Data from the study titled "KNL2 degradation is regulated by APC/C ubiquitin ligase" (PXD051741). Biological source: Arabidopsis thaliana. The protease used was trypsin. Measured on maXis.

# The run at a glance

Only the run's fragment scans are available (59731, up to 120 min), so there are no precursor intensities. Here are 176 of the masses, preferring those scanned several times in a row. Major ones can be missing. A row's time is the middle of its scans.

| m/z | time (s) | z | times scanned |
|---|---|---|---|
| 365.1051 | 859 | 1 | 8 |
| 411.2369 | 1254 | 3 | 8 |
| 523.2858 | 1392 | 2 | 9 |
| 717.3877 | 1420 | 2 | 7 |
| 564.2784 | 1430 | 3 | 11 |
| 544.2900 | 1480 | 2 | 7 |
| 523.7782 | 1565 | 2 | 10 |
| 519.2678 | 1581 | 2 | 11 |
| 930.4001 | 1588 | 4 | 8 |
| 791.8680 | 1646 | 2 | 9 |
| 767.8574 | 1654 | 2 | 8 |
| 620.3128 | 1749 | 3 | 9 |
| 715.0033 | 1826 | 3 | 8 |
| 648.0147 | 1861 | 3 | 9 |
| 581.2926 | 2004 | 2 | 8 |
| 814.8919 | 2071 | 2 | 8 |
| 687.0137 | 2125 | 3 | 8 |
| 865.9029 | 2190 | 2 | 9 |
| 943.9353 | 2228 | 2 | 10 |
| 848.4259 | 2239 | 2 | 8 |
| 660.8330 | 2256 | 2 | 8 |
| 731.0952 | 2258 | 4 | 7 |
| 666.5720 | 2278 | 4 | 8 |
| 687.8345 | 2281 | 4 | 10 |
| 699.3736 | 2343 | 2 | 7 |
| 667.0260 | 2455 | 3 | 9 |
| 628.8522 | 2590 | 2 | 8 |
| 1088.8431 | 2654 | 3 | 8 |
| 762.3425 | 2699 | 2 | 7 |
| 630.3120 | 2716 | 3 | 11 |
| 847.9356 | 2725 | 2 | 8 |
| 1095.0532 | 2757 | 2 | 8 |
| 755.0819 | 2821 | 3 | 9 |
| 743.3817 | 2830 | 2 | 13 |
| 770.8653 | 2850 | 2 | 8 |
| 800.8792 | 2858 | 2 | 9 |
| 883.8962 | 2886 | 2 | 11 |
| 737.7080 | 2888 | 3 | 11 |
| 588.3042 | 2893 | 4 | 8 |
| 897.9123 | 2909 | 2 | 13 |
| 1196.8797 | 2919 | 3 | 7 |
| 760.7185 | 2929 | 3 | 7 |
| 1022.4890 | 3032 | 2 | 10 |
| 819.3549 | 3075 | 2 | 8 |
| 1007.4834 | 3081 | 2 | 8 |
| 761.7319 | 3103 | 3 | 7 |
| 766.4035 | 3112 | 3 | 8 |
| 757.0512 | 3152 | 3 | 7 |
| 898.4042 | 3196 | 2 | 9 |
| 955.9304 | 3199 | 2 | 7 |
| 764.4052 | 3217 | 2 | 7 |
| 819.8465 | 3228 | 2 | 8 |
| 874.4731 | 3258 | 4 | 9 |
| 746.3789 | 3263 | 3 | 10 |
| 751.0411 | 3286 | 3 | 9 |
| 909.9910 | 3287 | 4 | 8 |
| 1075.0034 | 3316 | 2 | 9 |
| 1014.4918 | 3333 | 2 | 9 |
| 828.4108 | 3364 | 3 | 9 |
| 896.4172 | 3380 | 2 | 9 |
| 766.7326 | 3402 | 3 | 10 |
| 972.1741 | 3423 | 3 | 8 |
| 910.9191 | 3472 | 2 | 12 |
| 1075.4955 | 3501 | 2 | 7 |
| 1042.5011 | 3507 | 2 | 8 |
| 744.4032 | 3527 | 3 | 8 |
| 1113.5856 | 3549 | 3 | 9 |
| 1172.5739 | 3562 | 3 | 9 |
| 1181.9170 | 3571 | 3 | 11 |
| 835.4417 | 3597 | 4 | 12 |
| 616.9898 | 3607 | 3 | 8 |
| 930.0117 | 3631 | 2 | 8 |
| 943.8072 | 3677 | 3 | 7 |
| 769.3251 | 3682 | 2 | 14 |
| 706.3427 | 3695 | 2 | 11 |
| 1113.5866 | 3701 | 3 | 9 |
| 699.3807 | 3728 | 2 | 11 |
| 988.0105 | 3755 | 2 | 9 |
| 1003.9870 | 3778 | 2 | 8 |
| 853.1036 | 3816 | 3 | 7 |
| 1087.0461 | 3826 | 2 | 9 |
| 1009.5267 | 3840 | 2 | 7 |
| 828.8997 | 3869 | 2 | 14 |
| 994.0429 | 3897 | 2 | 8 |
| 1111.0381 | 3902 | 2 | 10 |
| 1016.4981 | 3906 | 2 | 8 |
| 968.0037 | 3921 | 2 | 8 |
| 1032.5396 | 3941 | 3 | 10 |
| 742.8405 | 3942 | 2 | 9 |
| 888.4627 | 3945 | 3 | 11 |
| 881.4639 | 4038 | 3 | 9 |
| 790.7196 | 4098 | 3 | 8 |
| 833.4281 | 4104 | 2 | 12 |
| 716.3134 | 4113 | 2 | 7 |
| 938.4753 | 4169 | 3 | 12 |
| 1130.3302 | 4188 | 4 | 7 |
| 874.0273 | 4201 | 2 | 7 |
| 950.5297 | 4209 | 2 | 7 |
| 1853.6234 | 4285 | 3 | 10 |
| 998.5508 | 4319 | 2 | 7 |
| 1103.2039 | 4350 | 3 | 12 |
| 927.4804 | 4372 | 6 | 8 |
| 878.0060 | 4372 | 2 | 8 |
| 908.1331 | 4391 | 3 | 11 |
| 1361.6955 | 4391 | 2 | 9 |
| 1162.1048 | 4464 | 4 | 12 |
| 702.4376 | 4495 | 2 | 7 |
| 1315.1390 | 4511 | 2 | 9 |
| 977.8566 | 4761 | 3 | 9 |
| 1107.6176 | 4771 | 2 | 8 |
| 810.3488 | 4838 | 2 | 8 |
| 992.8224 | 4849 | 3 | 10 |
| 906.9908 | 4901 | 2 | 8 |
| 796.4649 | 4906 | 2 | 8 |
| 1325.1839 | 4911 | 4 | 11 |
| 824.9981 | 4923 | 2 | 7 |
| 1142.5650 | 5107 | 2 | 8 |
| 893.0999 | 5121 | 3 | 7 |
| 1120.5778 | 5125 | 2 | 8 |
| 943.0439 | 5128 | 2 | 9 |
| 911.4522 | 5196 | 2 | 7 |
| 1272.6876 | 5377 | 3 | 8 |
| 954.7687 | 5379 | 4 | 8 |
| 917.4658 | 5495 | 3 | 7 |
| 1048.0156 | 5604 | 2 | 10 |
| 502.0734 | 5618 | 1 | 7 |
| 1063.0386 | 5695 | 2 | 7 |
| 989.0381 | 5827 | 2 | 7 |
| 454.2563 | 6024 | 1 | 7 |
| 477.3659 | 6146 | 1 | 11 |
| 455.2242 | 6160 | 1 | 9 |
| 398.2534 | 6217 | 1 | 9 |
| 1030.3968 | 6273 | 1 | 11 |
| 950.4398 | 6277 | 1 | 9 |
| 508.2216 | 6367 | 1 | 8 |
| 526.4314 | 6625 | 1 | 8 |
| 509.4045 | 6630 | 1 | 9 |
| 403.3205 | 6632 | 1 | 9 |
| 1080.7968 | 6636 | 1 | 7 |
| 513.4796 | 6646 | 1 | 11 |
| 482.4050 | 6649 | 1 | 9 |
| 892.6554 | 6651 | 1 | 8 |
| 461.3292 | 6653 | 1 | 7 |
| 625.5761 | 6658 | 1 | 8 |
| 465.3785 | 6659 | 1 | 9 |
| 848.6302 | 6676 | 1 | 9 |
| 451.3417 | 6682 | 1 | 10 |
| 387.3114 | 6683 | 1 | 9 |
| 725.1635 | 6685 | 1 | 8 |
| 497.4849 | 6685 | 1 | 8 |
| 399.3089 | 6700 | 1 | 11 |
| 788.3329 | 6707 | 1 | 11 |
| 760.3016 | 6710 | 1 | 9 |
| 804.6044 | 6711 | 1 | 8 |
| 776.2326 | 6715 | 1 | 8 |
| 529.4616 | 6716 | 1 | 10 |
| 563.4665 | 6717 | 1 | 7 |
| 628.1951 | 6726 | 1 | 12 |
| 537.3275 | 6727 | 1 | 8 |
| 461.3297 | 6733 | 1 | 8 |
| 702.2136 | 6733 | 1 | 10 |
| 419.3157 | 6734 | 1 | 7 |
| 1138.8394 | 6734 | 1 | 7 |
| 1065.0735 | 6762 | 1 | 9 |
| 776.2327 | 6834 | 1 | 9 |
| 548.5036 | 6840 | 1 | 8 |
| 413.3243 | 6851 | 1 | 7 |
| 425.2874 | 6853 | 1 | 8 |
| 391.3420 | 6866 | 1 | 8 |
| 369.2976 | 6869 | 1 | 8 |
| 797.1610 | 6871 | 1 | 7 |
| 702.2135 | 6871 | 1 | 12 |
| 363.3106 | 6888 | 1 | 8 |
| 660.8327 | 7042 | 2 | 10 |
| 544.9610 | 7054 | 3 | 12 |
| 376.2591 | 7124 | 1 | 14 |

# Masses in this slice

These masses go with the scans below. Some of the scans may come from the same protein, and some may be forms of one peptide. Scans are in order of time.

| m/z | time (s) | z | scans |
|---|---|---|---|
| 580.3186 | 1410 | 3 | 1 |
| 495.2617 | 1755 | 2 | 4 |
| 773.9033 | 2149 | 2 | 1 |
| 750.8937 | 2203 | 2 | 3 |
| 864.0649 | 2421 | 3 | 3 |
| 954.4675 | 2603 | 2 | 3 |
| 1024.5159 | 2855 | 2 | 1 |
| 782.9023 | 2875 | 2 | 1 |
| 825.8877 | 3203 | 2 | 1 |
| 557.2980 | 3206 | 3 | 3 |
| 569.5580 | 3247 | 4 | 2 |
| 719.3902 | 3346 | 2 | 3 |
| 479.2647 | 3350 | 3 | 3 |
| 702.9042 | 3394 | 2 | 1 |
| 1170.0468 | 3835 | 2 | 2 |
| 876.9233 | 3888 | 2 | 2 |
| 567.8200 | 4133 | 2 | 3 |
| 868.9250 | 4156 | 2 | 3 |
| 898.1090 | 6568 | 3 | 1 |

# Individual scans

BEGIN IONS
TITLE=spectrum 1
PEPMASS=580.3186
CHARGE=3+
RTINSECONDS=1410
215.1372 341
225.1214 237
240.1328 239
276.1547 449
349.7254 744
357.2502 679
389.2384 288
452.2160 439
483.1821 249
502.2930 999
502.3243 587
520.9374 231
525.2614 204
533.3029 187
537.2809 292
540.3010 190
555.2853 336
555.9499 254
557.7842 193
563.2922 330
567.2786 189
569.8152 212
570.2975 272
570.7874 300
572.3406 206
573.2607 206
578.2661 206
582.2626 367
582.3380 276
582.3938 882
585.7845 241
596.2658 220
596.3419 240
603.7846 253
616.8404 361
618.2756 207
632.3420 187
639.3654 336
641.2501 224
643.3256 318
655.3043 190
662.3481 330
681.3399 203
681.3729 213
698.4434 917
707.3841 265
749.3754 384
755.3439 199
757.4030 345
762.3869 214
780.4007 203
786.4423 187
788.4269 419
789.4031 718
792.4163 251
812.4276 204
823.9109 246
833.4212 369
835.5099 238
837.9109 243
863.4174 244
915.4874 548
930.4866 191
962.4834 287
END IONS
Likeliest peptide: IQLVHSVVNSEETKR
ID confidence: leaning
Other contenders: none close
Source protein: AT-rich interactive domain-containing protein 4 (ARID4, Q6NQ79), if the peptide is right
Matched peaks: 749.3754: y6 | 662.3481: y5 | 643.3256: y11^2+ | 389.2384: b7^2+ | 962.4834: y8 | 863.4174: y7 | 225.1214: b2-17 | 533.3029: y4

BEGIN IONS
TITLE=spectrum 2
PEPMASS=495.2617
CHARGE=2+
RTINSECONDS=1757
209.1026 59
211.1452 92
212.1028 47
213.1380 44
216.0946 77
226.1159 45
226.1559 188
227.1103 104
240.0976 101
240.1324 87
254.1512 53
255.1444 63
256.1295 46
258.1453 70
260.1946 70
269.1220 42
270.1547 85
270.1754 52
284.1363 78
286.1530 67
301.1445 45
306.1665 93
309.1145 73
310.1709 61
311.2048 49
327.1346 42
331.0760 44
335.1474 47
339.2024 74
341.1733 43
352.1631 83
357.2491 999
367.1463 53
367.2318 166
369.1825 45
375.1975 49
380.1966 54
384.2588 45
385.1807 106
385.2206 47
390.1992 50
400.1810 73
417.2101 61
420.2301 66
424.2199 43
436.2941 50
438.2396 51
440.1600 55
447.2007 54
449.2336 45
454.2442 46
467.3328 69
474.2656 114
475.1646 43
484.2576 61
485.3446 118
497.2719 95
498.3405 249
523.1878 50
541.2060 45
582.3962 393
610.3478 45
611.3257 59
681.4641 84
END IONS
Likeliest peptide: unknown

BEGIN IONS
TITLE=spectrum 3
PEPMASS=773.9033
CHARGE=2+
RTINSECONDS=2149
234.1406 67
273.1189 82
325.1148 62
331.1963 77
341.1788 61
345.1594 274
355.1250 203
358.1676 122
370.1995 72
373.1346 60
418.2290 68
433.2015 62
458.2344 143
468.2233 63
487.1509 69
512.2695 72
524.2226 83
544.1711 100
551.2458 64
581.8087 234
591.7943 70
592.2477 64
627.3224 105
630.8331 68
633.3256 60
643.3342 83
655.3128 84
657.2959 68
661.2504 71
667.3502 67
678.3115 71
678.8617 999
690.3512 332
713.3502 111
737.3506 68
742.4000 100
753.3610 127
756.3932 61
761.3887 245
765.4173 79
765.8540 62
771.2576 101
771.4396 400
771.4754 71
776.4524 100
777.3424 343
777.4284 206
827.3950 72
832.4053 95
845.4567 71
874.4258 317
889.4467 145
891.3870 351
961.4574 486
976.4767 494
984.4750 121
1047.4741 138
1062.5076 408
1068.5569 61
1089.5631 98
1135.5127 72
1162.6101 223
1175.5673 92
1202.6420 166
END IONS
Likeliest peptide: LAC(+57.02)LLSQAGGSTVNR
ID confidence: confident
Other contenders: none close
Source protein: Nuclear pore complex protein NUP96 (NUP96, Q8LLD0)
Matched peaks: 976.4767: y10 | 690.3512: y7 | 345.1594: b3 | 761.3887: y8 | 1202.6420: y12 | 889.4467: y9 | 1089.5631: y11 | 273.1189: int(AGGS) | 633.3256: y6
Likely interfering peptide: EDQLTSPVSDSVDR, 2+, precursor 774.36. Ions: 373.1346: b3 | 874.4258: y8 | 961.4574: y9 | 1062.5076: y10

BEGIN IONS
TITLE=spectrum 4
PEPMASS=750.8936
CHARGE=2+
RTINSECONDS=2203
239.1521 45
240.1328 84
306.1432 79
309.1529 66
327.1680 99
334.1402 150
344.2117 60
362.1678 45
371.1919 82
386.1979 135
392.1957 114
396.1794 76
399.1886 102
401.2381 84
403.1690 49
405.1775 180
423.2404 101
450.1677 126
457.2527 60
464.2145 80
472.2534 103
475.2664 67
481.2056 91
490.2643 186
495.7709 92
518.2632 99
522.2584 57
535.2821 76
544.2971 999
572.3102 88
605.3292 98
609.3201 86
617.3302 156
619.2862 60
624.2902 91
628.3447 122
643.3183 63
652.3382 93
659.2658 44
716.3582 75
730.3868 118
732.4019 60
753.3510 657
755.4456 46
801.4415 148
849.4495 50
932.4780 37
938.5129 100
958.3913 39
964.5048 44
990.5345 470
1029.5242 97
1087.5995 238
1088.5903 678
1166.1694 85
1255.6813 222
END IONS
Likeliest peptide: SSAPAPPLQAGTFTR
ID confidence: fairly confident
Other contenders: none close
Source protein: AT-rich interactive domain-containing protein 4 (ARID4, Q6NQ79)
Matched peaks: 544.2971: y10^2+ | 990.5345: y9 | 1087.5995: y10 | 1255.6813: y12 | 628.3447: y12^2+ | 423.2404: y3 | 327.1680: int(SAPA) | 652.3382: y6 | 495.7709: y9^2+ | 240.1328: int(APA) | 306.1432: int(GTF) | 849.4495: b9

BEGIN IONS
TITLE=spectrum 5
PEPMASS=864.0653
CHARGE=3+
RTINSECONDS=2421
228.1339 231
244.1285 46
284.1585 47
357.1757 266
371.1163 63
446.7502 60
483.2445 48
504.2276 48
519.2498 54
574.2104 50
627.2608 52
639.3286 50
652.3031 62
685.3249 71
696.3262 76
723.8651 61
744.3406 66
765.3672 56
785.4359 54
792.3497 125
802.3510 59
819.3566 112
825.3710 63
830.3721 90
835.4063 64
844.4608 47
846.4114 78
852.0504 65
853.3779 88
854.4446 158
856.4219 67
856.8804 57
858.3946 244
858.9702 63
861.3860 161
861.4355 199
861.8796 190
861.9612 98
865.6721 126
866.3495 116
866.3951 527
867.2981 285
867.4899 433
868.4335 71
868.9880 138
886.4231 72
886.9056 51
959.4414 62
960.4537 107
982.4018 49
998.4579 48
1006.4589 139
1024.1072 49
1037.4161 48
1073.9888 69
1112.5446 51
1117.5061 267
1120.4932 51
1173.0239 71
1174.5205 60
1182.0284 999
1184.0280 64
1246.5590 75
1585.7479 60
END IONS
Likeliest peptide: VQESNNFSVVDHVEPQEAAYDGR
ID confidence: fairly confident
Other contenders: none close
Source protein: Serine/threonine-protein kinase TOUSLED (TOUSLED, Q39238)
Matched peaks: 1182.0284: y21^2+ | 1117.5061: y20^2+ | 357.1757: b3 | 858.3946: precursor-17^3+ | 228.1339: b2 | 1006.4589: y9 | 819.3566: b7 | 1173.0239: y21-18^2+ | 1073.9888: y19^2+ | 652.3031: y6

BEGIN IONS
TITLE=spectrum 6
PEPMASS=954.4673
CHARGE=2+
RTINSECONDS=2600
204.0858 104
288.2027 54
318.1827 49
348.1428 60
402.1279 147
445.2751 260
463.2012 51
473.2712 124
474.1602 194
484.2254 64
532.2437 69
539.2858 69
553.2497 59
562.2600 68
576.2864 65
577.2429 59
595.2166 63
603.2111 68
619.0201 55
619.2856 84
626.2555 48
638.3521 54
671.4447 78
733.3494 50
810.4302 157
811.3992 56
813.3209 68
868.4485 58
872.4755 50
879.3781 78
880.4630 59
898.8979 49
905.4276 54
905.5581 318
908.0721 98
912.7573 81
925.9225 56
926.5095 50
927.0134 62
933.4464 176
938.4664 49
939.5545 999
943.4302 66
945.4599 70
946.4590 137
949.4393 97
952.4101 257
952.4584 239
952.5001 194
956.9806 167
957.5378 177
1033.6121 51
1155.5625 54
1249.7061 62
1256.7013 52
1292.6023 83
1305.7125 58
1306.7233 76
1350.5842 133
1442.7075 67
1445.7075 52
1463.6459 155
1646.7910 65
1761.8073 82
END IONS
Likeliest peptide: (+42.01)-MDGGAEGSQQPHLILANK
ID confidence: confident
Other contenders: none close
Source protein: 26S proteasome non-ATPase regulatory subunit 6 homolog (RPN7, Q93Y35)
Matched peaks: 905.5581: y8 | 445.2751: y4 | 474.1602: b5 | 810.4302: y16^2+ | 1463.6459: b14 | 1350.5842: b13 | 1761.8073: b17 | 671.4447: y6 | 1306.7233: y12 isotope | 945.4599: precursor-18^2+ | 603.2111: b6 | 1305.7125: y12 | 1033.6121: y9

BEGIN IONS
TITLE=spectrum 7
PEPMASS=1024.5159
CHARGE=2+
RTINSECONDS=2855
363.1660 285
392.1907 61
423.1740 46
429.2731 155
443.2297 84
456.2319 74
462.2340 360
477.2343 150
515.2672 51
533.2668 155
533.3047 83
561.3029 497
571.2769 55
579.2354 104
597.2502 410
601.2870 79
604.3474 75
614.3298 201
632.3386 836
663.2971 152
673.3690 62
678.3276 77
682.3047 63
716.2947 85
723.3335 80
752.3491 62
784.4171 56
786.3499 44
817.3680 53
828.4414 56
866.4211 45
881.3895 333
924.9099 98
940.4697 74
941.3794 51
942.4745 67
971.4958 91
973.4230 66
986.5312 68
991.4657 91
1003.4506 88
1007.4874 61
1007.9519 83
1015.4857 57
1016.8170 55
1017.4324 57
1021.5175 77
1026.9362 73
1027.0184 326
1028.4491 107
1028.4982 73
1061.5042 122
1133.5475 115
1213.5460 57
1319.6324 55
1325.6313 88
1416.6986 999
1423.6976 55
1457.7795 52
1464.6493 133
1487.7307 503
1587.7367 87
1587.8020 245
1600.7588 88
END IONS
Likeliest peptide: SQFVVAPVSAASQLDASDQK
ID confidence: confident
Other contenders: none close
Source protein: Serine/threonine-protein kinase TOUSLED (TOUSLED, Q39238)
Matched peaks: 1416.6986: y14 | 632.3386: b6 | 1487.7307: y15 | 561.3029: b5 | 462.2340: b4 | 363.1660: b3 | 614.3298: b6-18 | 663.2971: y6 | 477.2343: y4 | 1133.5475: y11 | 991.4657: y9 | 533.3047: a5 | 604.3474: a6 | 986.5312: b10 | 1319.6324: y13

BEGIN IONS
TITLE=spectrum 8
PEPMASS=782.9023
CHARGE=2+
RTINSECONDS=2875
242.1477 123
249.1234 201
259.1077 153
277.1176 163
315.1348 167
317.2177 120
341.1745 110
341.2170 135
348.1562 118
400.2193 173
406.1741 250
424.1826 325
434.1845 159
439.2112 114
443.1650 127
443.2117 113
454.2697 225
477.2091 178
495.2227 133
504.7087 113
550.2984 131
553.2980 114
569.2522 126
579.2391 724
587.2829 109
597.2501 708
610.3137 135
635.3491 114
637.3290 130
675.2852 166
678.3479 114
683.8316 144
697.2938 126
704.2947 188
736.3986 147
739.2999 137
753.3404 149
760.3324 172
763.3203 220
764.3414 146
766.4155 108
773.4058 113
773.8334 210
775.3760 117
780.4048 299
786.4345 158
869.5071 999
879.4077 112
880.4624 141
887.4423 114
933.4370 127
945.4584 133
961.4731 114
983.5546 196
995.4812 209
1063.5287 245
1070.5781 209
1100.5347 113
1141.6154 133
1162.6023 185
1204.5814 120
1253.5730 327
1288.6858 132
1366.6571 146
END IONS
Likeliest peptide: EFFASNPDQVIVAK
ID confidence: fairly confident
Other contenders: none close
Source protein: hypothetical protein (AT9943_LOCUS17478, A0A7G2F9V9)
Matched peaks: 869.5071: y8 | 424.1826: b3 | 406.1741: b3-18 | 1070.5781: y10 | 249.1234: a2 | 983.5546: y9 | 477.2091: b4-18 | 277.1176: b2 | 259.1077: b2-18 | 341.2170: int(QVI) | 495.2227: b4 | 1141.6154: y11 | 1288.6858: y12 | 317.2177: y3 | 553.2980: int(PDQVI)

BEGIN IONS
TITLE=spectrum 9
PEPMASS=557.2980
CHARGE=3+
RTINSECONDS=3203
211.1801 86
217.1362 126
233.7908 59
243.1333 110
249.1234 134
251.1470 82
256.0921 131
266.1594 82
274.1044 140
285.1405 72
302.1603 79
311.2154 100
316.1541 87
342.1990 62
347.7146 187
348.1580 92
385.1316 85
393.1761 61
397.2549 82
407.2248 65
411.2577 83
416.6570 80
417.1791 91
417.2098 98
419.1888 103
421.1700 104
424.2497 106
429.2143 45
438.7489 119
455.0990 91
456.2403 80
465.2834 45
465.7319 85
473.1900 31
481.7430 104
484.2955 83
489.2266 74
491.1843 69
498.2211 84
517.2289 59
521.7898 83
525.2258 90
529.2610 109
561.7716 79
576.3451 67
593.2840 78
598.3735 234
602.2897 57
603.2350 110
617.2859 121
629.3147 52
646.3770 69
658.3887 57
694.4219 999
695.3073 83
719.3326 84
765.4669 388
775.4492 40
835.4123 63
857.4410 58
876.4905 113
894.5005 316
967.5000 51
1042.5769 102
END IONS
Likeliest peptide: ELIDSAFEAPLSLHK
ID confidence: confident
Other contenders: none close
Source protein: Nuclear pore complex protein NUP96 (NUP96, Q8LLD0)
Matched peaks: 694.4219: y6 | 765.4669: y7 | 894.5005: y8 | 347.7146: y6^2+ | 274.1044: int(DSA) | 256.0921: int(DSA-18) | 438.7489: y8-18^2+ | 876.4905: y8-18 | 243.1333: b2 | 421.1700: int(DSAF) | 419.1888: int(AFEA) | 411.2577: int(PLSL) | 397.2549: y3 | 266.1594: y2-18 | 342.1990: int(LID) | 629.3147: b6

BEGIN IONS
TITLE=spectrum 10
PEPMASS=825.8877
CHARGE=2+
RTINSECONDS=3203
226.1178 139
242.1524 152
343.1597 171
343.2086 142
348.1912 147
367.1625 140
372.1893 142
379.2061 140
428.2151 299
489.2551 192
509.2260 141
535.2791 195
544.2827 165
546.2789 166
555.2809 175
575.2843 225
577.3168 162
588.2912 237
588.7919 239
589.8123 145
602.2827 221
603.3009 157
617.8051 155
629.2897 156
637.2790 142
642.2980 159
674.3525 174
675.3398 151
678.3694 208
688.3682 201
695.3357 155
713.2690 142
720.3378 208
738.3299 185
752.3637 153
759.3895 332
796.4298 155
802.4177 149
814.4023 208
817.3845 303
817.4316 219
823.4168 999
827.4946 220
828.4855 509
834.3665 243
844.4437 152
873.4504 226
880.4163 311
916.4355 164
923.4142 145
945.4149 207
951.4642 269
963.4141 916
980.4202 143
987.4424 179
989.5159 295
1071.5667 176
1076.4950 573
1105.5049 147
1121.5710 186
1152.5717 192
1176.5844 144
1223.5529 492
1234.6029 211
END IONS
Likeliest peptide: ALDQFIEC(+57.02)ANWQR
ID confidence: confident
Other contenders: none close
Source protein: Nuclear pore complex protein NUP96 (NUP96, Q8LLD0)
Matched peaks: 963.4141: y7 | 1076.4950: y8 | 1223.5529: y9 | 817.3845: precursor-17^2+ | 428.2151: b4 | 834.3665: y6 | 575.2843: b5 | 688.3682: b6 | 489.2551: y3 | 603.3009: y4

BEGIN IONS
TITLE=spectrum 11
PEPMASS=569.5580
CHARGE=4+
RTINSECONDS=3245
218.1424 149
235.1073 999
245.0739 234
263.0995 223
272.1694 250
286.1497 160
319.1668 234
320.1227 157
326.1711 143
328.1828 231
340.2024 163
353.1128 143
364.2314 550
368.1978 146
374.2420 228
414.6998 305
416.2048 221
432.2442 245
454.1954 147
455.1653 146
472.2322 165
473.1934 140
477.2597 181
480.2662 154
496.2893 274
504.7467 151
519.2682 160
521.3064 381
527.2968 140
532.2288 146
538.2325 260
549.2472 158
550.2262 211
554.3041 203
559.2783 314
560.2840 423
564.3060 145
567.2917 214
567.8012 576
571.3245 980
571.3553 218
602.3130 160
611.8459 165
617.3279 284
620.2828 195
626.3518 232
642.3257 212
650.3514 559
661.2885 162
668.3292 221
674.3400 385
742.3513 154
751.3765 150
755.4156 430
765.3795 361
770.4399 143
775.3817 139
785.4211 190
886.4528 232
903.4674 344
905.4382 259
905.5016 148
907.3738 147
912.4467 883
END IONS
Likeliest peptide: IIHYDLKPGNVLFDEFGVAK
ID confidence: fairly confident
Other contenders: none close
Source protein: Serine/threonine-protein kinase TOUSLED (TOUSLED, Q39238)
Matched peaks: 912.4467: y8 | 567.8012: b10-17^2+ | 650.3514: y6 | 364.2314: b3 | 755.4156: b6 | 521.3064: y5 | 765.3795: y7 | 617.3279: b11-17^2+ | 374.2420: y4 | 642.3257: b5 | 504.7467: y9-17^2+ | 527.2968: b4

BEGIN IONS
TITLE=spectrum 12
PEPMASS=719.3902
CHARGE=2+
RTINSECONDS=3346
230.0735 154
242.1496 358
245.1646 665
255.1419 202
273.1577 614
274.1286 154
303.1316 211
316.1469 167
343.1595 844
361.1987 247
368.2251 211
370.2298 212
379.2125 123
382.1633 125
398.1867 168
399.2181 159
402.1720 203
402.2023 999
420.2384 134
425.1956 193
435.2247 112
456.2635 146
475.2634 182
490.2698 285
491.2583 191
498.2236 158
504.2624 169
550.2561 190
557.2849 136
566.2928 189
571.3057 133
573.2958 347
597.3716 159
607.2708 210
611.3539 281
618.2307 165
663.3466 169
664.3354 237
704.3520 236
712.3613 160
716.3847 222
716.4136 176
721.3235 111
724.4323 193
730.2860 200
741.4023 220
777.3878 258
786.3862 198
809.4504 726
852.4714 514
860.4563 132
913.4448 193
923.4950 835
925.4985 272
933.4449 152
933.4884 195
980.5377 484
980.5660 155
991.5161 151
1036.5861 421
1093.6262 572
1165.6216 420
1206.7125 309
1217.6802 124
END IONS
Likeliest peptide: NDILQQLHLWR isolated at M+2
ID confidence: fairly confident
Other contenders: none close
Source protein: Nuclear pore complex protein NUP96 (NUP96, Q8LLD0)
Matched peaks: 343.1595: b3 | 1093.6262: y8 | 852.4714: y6 | 980.5377: y7 | 1206.7125: y9 | 361.1987: y2 | 724.4323: y5 | 566.2928: b5-18 | 712.3613: b6 | 230.0735: b2

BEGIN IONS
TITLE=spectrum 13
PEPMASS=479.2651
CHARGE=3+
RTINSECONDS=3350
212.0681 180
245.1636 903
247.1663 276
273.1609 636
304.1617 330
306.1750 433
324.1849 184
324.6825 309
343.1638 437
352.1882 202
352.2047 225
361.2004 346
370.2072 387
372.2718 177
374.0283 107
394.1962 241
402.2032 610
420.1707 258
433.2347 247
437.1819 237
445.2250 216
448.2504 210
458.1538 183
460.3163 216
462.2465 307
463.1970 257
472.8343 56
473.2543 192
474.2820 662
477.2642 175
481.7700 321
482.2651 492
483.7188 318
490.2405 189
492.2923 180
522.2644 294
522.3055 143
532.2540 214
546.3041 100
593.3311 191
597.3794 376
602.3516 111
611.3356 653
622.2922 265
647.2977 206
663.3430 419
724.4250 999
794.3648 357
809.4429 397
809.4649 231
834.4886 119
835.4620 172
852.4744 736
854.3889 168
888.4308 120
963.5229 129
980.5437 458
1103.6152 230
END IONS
Likeliest peptide: NDILQQLHLWR
ID confidence: confident
Other contenders: none close
Source protein: Nuclear pore complex protein NUP96 (NUP96, Q8LLD0)
Matched peaks: 724.4250: y5 | 852.4744: y6 | 474.2820: y3 | 611.3356: y4 | 482.2651: y7-17^2+ | 980.5437: y7 | 343.1638: b3 | 306.1750: y4^2+ | 370.2072: int(LQQ) | 361.2004: y2 | 473.2543: precursor-18^3+ | 593.3311: y4-18 | 212.0681: b2-18 | 492.2923: int(QLHL) | 835.4620: y6-17 | 963.5229: y7-17

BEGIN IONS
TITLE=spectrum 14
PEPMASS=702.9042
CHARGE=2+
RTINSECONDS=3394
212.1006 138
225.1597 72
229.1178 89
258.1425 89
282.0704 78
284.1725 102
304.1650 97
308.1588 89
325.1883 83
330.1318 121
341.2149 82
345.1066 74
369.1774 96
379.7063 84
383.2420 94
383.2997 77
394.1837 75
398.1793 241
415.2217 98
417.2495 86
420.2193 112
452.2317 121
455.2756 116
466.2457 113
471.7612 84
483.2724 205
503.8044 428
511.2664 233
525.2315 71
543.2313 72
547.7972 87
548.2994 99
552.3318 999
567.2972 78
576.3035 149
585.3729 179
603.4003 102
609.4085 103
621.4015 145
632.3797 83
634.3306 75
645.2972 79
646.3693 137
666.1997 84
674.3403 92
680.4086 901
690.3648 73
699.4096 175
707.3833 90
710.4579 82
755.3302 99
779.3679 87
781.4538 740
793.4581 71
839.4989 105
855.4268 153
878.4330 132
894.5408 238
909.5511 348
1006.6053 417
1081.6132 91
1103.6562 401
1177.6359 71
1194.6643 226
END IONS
Likeliest peptide: IPNWLTPPLPTR
ID confidence: confident
Other contenders: none close
Source protein: AT-rich interactive domain-containing protein 4 (ARID4, Q6NQ79)
Matched peaks: 680.4086: y6 | 781.4538: y7 | 398.1793: int(PNW) | 894.5408: y8 | 511.2664: b4 | 1194.6643: y10 | 483.2724: a4 | 707.3833: b6-18 | 308.1588: b3-17 | 325.1883: b3 | 1177.6359: y10-17

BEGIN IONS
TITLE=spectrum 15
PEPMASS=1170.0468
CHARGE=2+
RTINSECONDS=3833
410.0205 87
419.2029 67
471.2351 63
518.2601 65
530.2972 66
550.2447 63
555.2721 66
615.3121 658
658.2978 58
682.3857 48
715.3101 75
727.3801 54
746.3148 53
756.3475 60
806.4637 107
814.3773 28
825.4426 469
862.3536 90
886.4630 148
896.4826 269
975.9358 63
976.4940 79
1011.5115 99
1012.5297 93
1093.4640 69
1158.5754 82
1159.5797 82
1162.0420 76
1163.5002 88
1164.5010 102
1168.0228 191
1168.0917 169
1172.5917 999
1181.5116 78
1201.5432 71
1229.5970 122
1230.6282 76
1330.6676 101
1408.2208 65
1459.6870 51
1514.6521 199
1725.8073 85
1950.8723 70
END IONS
Likeliest peptide: ETQLTC(+57.02)FETAFDAPLPEDVR
ID confidence: confident
Other contenders: none close
Source protein: Nuclear pore complex protein NUP96 (NUP96, Q8LLD0)
Matched peaks: 615.3121: y5 | 825.4426: y7 | 896.4826: y8 | 1514.6521: b13 | 1229.5970: y11 | 1164.5010: b10-17 | 1330.6676: y12 | 1011.5115: y9 | 1163.5002: b10-18 | 1159.5797: y10 isotope | 1158.5754: y10 | 1181.5116: b10 | 715.3101: b6-18 | 1950.8723: b17 | 1093.4640: b9-17 | 555.2721: b5-18 | 518.2601: y4 | 1459.6870: y13

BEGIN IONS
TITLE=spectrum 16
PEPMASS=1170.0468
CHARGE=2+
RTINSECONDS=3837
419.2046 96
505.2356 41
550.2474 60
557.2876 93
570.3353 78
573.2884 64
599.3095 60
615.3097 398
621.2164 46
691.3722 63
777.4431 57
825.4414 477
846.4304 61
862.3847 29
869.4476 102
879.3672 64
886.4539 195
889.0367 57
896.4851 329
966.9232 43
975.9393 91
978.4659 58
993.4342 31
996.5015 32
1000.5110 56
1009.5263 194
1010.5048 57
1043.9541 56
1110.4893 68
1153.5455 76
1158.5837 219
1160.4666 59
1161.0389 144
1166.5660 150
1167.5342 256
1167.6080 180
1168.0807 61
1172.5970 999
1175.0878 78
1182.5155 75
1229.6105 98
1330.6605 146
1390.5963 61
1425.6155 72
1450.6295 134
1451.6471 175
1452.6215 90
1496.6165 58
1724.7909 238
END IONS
Same precursor as scan 15 and at about the same time. The peaks in common include that scan's y5, y7, y8, y10, y11 and y12.
Likeliest peptide: ETQLTC(+57.02)FETAFDAPLPEDVR
ID confidence: fairly confident
Other contenders: none close
Source protein: Nuclear pore complex protein NUP96 (NUP96, Q8LLD0)
Matched peaks: 825.4414: y7 | 615.3097: y5 | 896.4851: y8 | 1724.7909: b15 | 1158.5837: y10 | 1330.6605: y12 | 1161.0389: precursor-18^2+ | 1229.6105: y11 | 1425.6155: b12-18 | 1110.4893: b9 | 573.2884: b5 | 1496.6165: b13-18 | 862.3847: b7-18

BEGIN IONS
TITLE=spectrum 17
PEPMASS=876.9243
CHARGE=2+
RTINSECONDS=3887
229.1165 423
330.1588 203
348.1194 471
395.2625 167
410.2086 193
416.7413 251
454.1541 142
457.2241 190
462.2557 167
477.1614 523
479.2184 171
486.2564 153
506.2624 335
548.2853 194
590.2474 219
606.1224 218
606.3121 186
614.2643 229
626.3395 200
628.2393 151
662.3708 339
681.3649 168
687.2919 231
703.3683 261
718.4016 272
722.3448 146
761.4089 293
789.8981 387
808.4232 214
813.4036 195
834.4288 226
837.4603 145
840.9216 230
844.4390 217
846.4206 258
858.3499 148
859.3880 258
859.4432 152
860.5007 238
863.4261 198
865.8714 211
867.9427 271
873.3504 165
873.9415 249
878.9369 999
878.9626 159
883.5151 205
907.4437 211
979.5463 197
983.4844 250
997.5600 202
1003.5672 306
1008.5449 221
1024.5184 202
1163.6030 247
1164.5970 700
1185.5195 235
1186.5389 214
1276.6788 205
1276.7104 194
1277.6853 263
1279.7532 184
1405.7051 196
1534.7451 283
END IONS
Likeliest peptide: M(+15.99)AEEIC(+57.02)DLLLSDLSK
ID confidence: confident
Other contenders: none close
Source protein: Nuclear pore complex protein NUP96 (NUP96, Q8LLD0)
Matched peaks: 477.1614: b4 | 348.1194: b3 | 662.3708: y6 | 1003.5672: y9 | 1534.7451: y13 | 1277.6853: y11 isotope | 703.3683: y12^2+ | 1163.6030: y10 | 590.2474: b5 | 1186.5389: b10-18 | 1276.6788: y11 | 1405.7051: y12 | 462.2557: y4

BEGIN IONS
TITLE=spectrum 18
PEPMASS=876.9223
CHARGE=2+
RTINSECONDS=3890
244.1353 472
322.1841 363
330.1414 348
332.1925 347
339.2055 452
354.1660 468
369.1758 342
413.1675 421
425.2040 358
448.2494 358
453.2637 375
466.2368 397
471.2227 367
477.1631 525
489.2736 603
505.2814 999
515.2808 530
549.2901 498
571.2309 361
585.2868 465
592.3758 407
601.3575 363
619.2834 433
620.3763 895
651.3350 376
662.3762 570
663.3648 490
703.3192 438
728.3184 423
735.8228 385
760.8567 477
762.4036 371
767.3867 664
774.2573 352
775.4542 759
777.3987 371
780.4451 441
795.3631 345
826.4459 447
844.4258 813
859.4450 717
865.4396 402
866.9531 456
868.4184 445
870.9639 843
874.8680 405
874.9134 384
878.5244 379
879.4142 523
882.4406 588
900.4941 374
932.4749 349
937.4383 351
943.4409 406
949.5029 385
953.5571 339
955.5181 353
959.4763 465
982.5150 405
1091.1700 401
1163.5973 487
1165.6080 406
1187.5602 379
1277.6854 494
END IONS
The same precursor as scan 17 and at about the same time. Shared peaks include that scan's b4, y6 and y10.
Likeliest peptide: M(+15.99)AEEIC(+57.02)DLLLSDLSK
ID confidence: fairly confident
Other contenders: none close
Source protein: Nuclear pore complex protein NUP96 (NUP96, Q8LLD0)
Matched peaks: 775.4542: y7 | 662.3762: y6 | 477.1631: b4 | 549.2901: y5 | 1163.5973: y10 | 868.4184: precursor-17^2+ | 413.1675: b4-64

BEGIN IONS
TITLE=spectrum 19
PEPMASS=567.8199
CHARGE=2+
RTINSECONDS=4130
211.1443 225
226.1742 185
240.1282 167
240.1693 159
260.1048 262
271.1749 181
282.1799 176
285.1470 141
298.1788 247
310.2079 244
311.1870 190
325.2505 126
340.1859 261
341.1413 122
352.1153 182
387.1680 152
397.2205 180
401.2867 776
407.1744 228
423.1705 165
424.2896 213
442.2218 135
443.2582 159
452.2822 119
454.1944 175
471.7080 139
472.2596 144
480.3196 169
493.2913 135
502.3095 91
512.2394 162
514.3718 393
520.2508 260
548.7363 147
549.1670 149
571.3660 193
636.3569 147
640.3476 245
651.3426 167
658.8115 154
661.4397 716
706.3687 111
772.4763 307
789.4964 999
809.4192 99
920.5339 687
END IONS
Likeliest peptide: DVMQFLLIR
ID confidence: confident
Other contenders: none close
Source protein: AT-rich interactive domain-containing protein 4 (ARID4, Q6NQ79)
Matched peaks: 789.4964: y6 | 401.2867: y3 | 661.4397: y5 | 920.5339: y7 | 514.3718: y4 | 772.4763: y6-17 | 407.1744: int(MQF) | 271.1749: y2-17

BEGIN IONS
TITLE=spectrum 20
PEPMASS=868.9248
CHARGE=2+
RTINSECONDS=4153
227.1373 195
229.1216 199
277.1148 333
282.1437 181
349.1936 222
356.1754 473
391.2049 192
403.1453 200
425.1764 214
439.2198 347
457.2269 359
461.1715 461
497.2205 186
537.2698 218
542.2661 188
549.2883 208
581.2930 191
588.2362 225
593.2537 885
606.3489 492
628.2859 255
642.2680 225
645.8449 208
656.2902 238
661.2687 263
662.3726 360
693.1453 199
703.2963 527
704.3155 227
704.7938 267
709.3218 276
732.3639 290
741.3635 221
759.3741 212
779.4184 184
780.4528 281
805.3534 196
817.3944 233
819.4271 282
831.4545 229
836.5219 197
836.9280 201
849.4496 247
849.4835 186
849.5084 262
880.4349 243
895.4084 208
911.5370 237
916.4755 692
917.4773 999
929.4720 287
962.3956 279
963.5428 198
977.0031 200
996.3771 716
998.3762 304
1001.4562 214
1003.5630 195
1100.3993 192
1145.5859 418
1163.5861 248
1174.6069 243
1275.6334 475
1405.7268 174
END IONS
Against scan 18, the neutral mass is about 15.99 Da lighter. The peaks in common include that scan's y5 and y6. Shifted by that mass: scan 18's b4 to 461.1715.
Likeliest peptide: MAEEIC(+57.02)DLLLSDLSK
ID confidence: fairly confident
Other contenders: none close
Source protein: Nuclear pore complex protein NUP96 (NUP96, Q8LLD0)
Matched peaks: 461.1715: b4 | 1145.5859: y10-18 | 662.3726: y6 | 962.3956: b8 | 759.3741: y13-17^2+ | 549.2883: y5 | 1003.5630: y9 | 1405.7268: y12

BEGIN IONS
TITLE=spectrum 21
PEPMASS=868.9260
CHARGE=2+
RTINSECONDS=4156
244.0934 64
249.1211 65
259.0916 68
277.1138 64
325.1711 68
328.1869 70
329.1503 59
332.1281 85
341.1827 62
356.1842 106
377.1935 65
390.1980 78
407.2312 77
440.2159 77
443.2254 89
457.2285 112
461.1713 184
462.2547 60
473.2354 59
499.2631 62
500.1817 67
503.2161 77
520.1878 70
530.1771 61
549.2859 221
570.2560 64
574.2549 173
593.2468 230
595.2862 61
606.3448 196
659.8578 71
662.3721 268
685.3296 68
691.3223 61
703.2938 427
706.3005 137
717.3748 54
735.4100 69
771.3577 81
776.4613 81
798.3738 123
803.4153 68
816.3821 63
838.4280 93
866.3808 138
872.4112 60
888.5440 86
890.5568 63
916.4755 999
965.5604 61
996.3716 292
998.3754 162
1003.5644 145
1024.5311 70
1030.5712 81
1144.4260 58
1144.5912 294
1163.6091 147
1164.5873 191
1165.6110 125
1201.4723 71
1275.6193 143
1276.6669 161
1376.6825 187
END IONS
Same precursor as scan 20 and at about the same time. Recurring here: scan 20's b4, y5, y6 and y9.
Likeliest peptide: MAEEIC(+57.02)DLLLSDLSK
ID confidence: confident
Other contenders: none close
Source protein: Nuclear pore complex protein NUP96 (NUP96, Q8LLD0)
Matched peaks: 662.3721: y6 | 549.2859: y5 | 461.1713: b4 | 574.2549: b5 | 1276.6669: y11 | 1163.6091: y10 | 1003.5644: y9 | 1275.6193: b11 | 888.5440: y8 | 332.1281: b3 | 803.4153: y14^2+ | 462.2547: y4

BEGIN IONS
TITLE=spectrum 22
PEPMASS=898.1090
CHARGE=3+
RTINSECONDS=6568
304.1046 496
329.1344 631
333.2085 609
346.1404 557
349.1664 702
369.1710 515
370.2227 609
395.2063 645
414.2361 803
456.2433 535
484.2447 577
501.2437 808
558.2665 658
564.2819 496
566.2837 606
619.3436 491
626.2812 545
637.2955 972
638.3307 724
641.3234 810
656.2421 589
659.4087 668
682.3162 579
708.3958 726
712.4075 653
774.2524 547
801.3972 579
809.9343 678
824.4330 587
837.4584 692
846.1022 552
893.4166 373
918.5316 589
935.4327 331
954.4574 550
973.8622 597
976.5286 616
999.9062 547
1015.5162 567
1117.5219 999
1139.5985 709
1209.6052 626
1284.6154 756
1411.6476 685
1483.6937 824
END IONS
Likeliest peptide: MDVVFYTLQLAFFYMDFDLVSK
ID confidence: fairly confident
Other contenders: none close
Source protein: 26S proteasome non-ATPase regulatory subunit 6 homolog (RPN7, Q93Y35)
Matched peaks: 1117.5219: y9 | 708.3958: y6 | 1411.6476: y11 | 333.2085: y3 | 346.1404: b3 | 954.4574: y8

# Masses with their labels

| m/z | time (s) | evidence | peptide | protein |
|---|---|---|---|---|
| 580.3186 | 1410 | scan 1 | IQLVHSVVNSEETKR (uncertain) | ARID4, if the peptide is right |
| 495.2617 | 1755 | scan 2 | no label | - |
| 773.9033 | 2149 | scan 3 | LAC(+57.02)LLSQAGGSTVNR | NUP96 |
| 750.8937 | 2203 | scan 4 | SSAPAPPLQAGTFTR | ARID4 |
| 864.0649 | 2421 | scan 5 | VQESNNFSVVDHVEPQEAAYDGR | TOUSLED |
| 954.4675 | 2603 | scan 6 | (+42.01)-MDGGAEGSQQPHLILANK | RPN7 |
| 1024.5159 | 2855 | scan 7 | SQFVVAPVSAASQLDASDQK | TOUSLED |
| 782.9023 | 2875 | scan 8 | EFFASNPDQVIVAK | hypothetical protein (A0A7G2F9V9) |
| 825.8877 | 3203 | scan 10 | ALDQFIEC(+57.02)ANWQR | NUP96 |
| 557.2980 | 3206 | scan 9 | ELIDSAFEAPLSLHK | NUP96 |
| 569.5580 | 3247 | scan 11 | IIHYDLKPGNVLFDEFGVAK | TOUSLED |
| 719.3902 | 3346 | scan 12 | NDILQQLHLWR isolated at M+2 | NUP96 |
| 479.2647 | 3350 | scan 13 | NDILQQLHLWR | NUP96 |
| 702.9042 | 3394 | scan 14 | IPNWLTPPLPTR | ARID4 |
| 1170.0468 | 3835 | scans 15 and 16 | ETQLTC(+57.02)FETAFDAPLPEDVR | NUP96 |
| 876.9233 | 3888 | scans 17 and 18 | M(+15.99)AEEIC(+57.02)DLLLSDLSK | NUP96 |
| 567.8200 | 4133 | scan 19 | DVMQFLLIR | ARID4 |
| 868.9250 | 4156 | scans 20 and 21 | MAEEIC(+57.02)DLLLSDLSK | NUP96 |
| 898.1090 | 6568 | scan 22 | MDVVFYTLQLAFFYMDFDLVSK | RPN7 |

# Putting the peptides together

- Scans 3, 9, 10, 12, 13, 15, 16, 17, 18, 20 and 21: 6 peptides of Nuclear pore complex protein NUP96 (NUP96, Q8LLD0). These scans cover residues 425-439, 605-630, 868-880, 985-999 and 1004-1023 of its 1046 residues.
- Scans 4, 14 and 19: 3 peptides of AT-rich interactive domain-containing protein 4 (ARID4, Q6NQ79). These scans cover residues 284-298, 447-458 and 575-583 of its 747 residues. Scan 1 may belong here too.
- Scans 5, 7 and 11: 3 peptides of Serine/threonine-protein kinase TOUSLED (TOUSLED, Q39238). These scans cover residues 101-123, 163-182 and 535-554 of its 688 residues.
- Scans 6 and 22: 2 peptides of 26S proteasome non-ATPase regulatory subunit 6 homolog (RPN7, Q93Y35). These scans cover residues 1-18 and 136-157 of its 387 residues.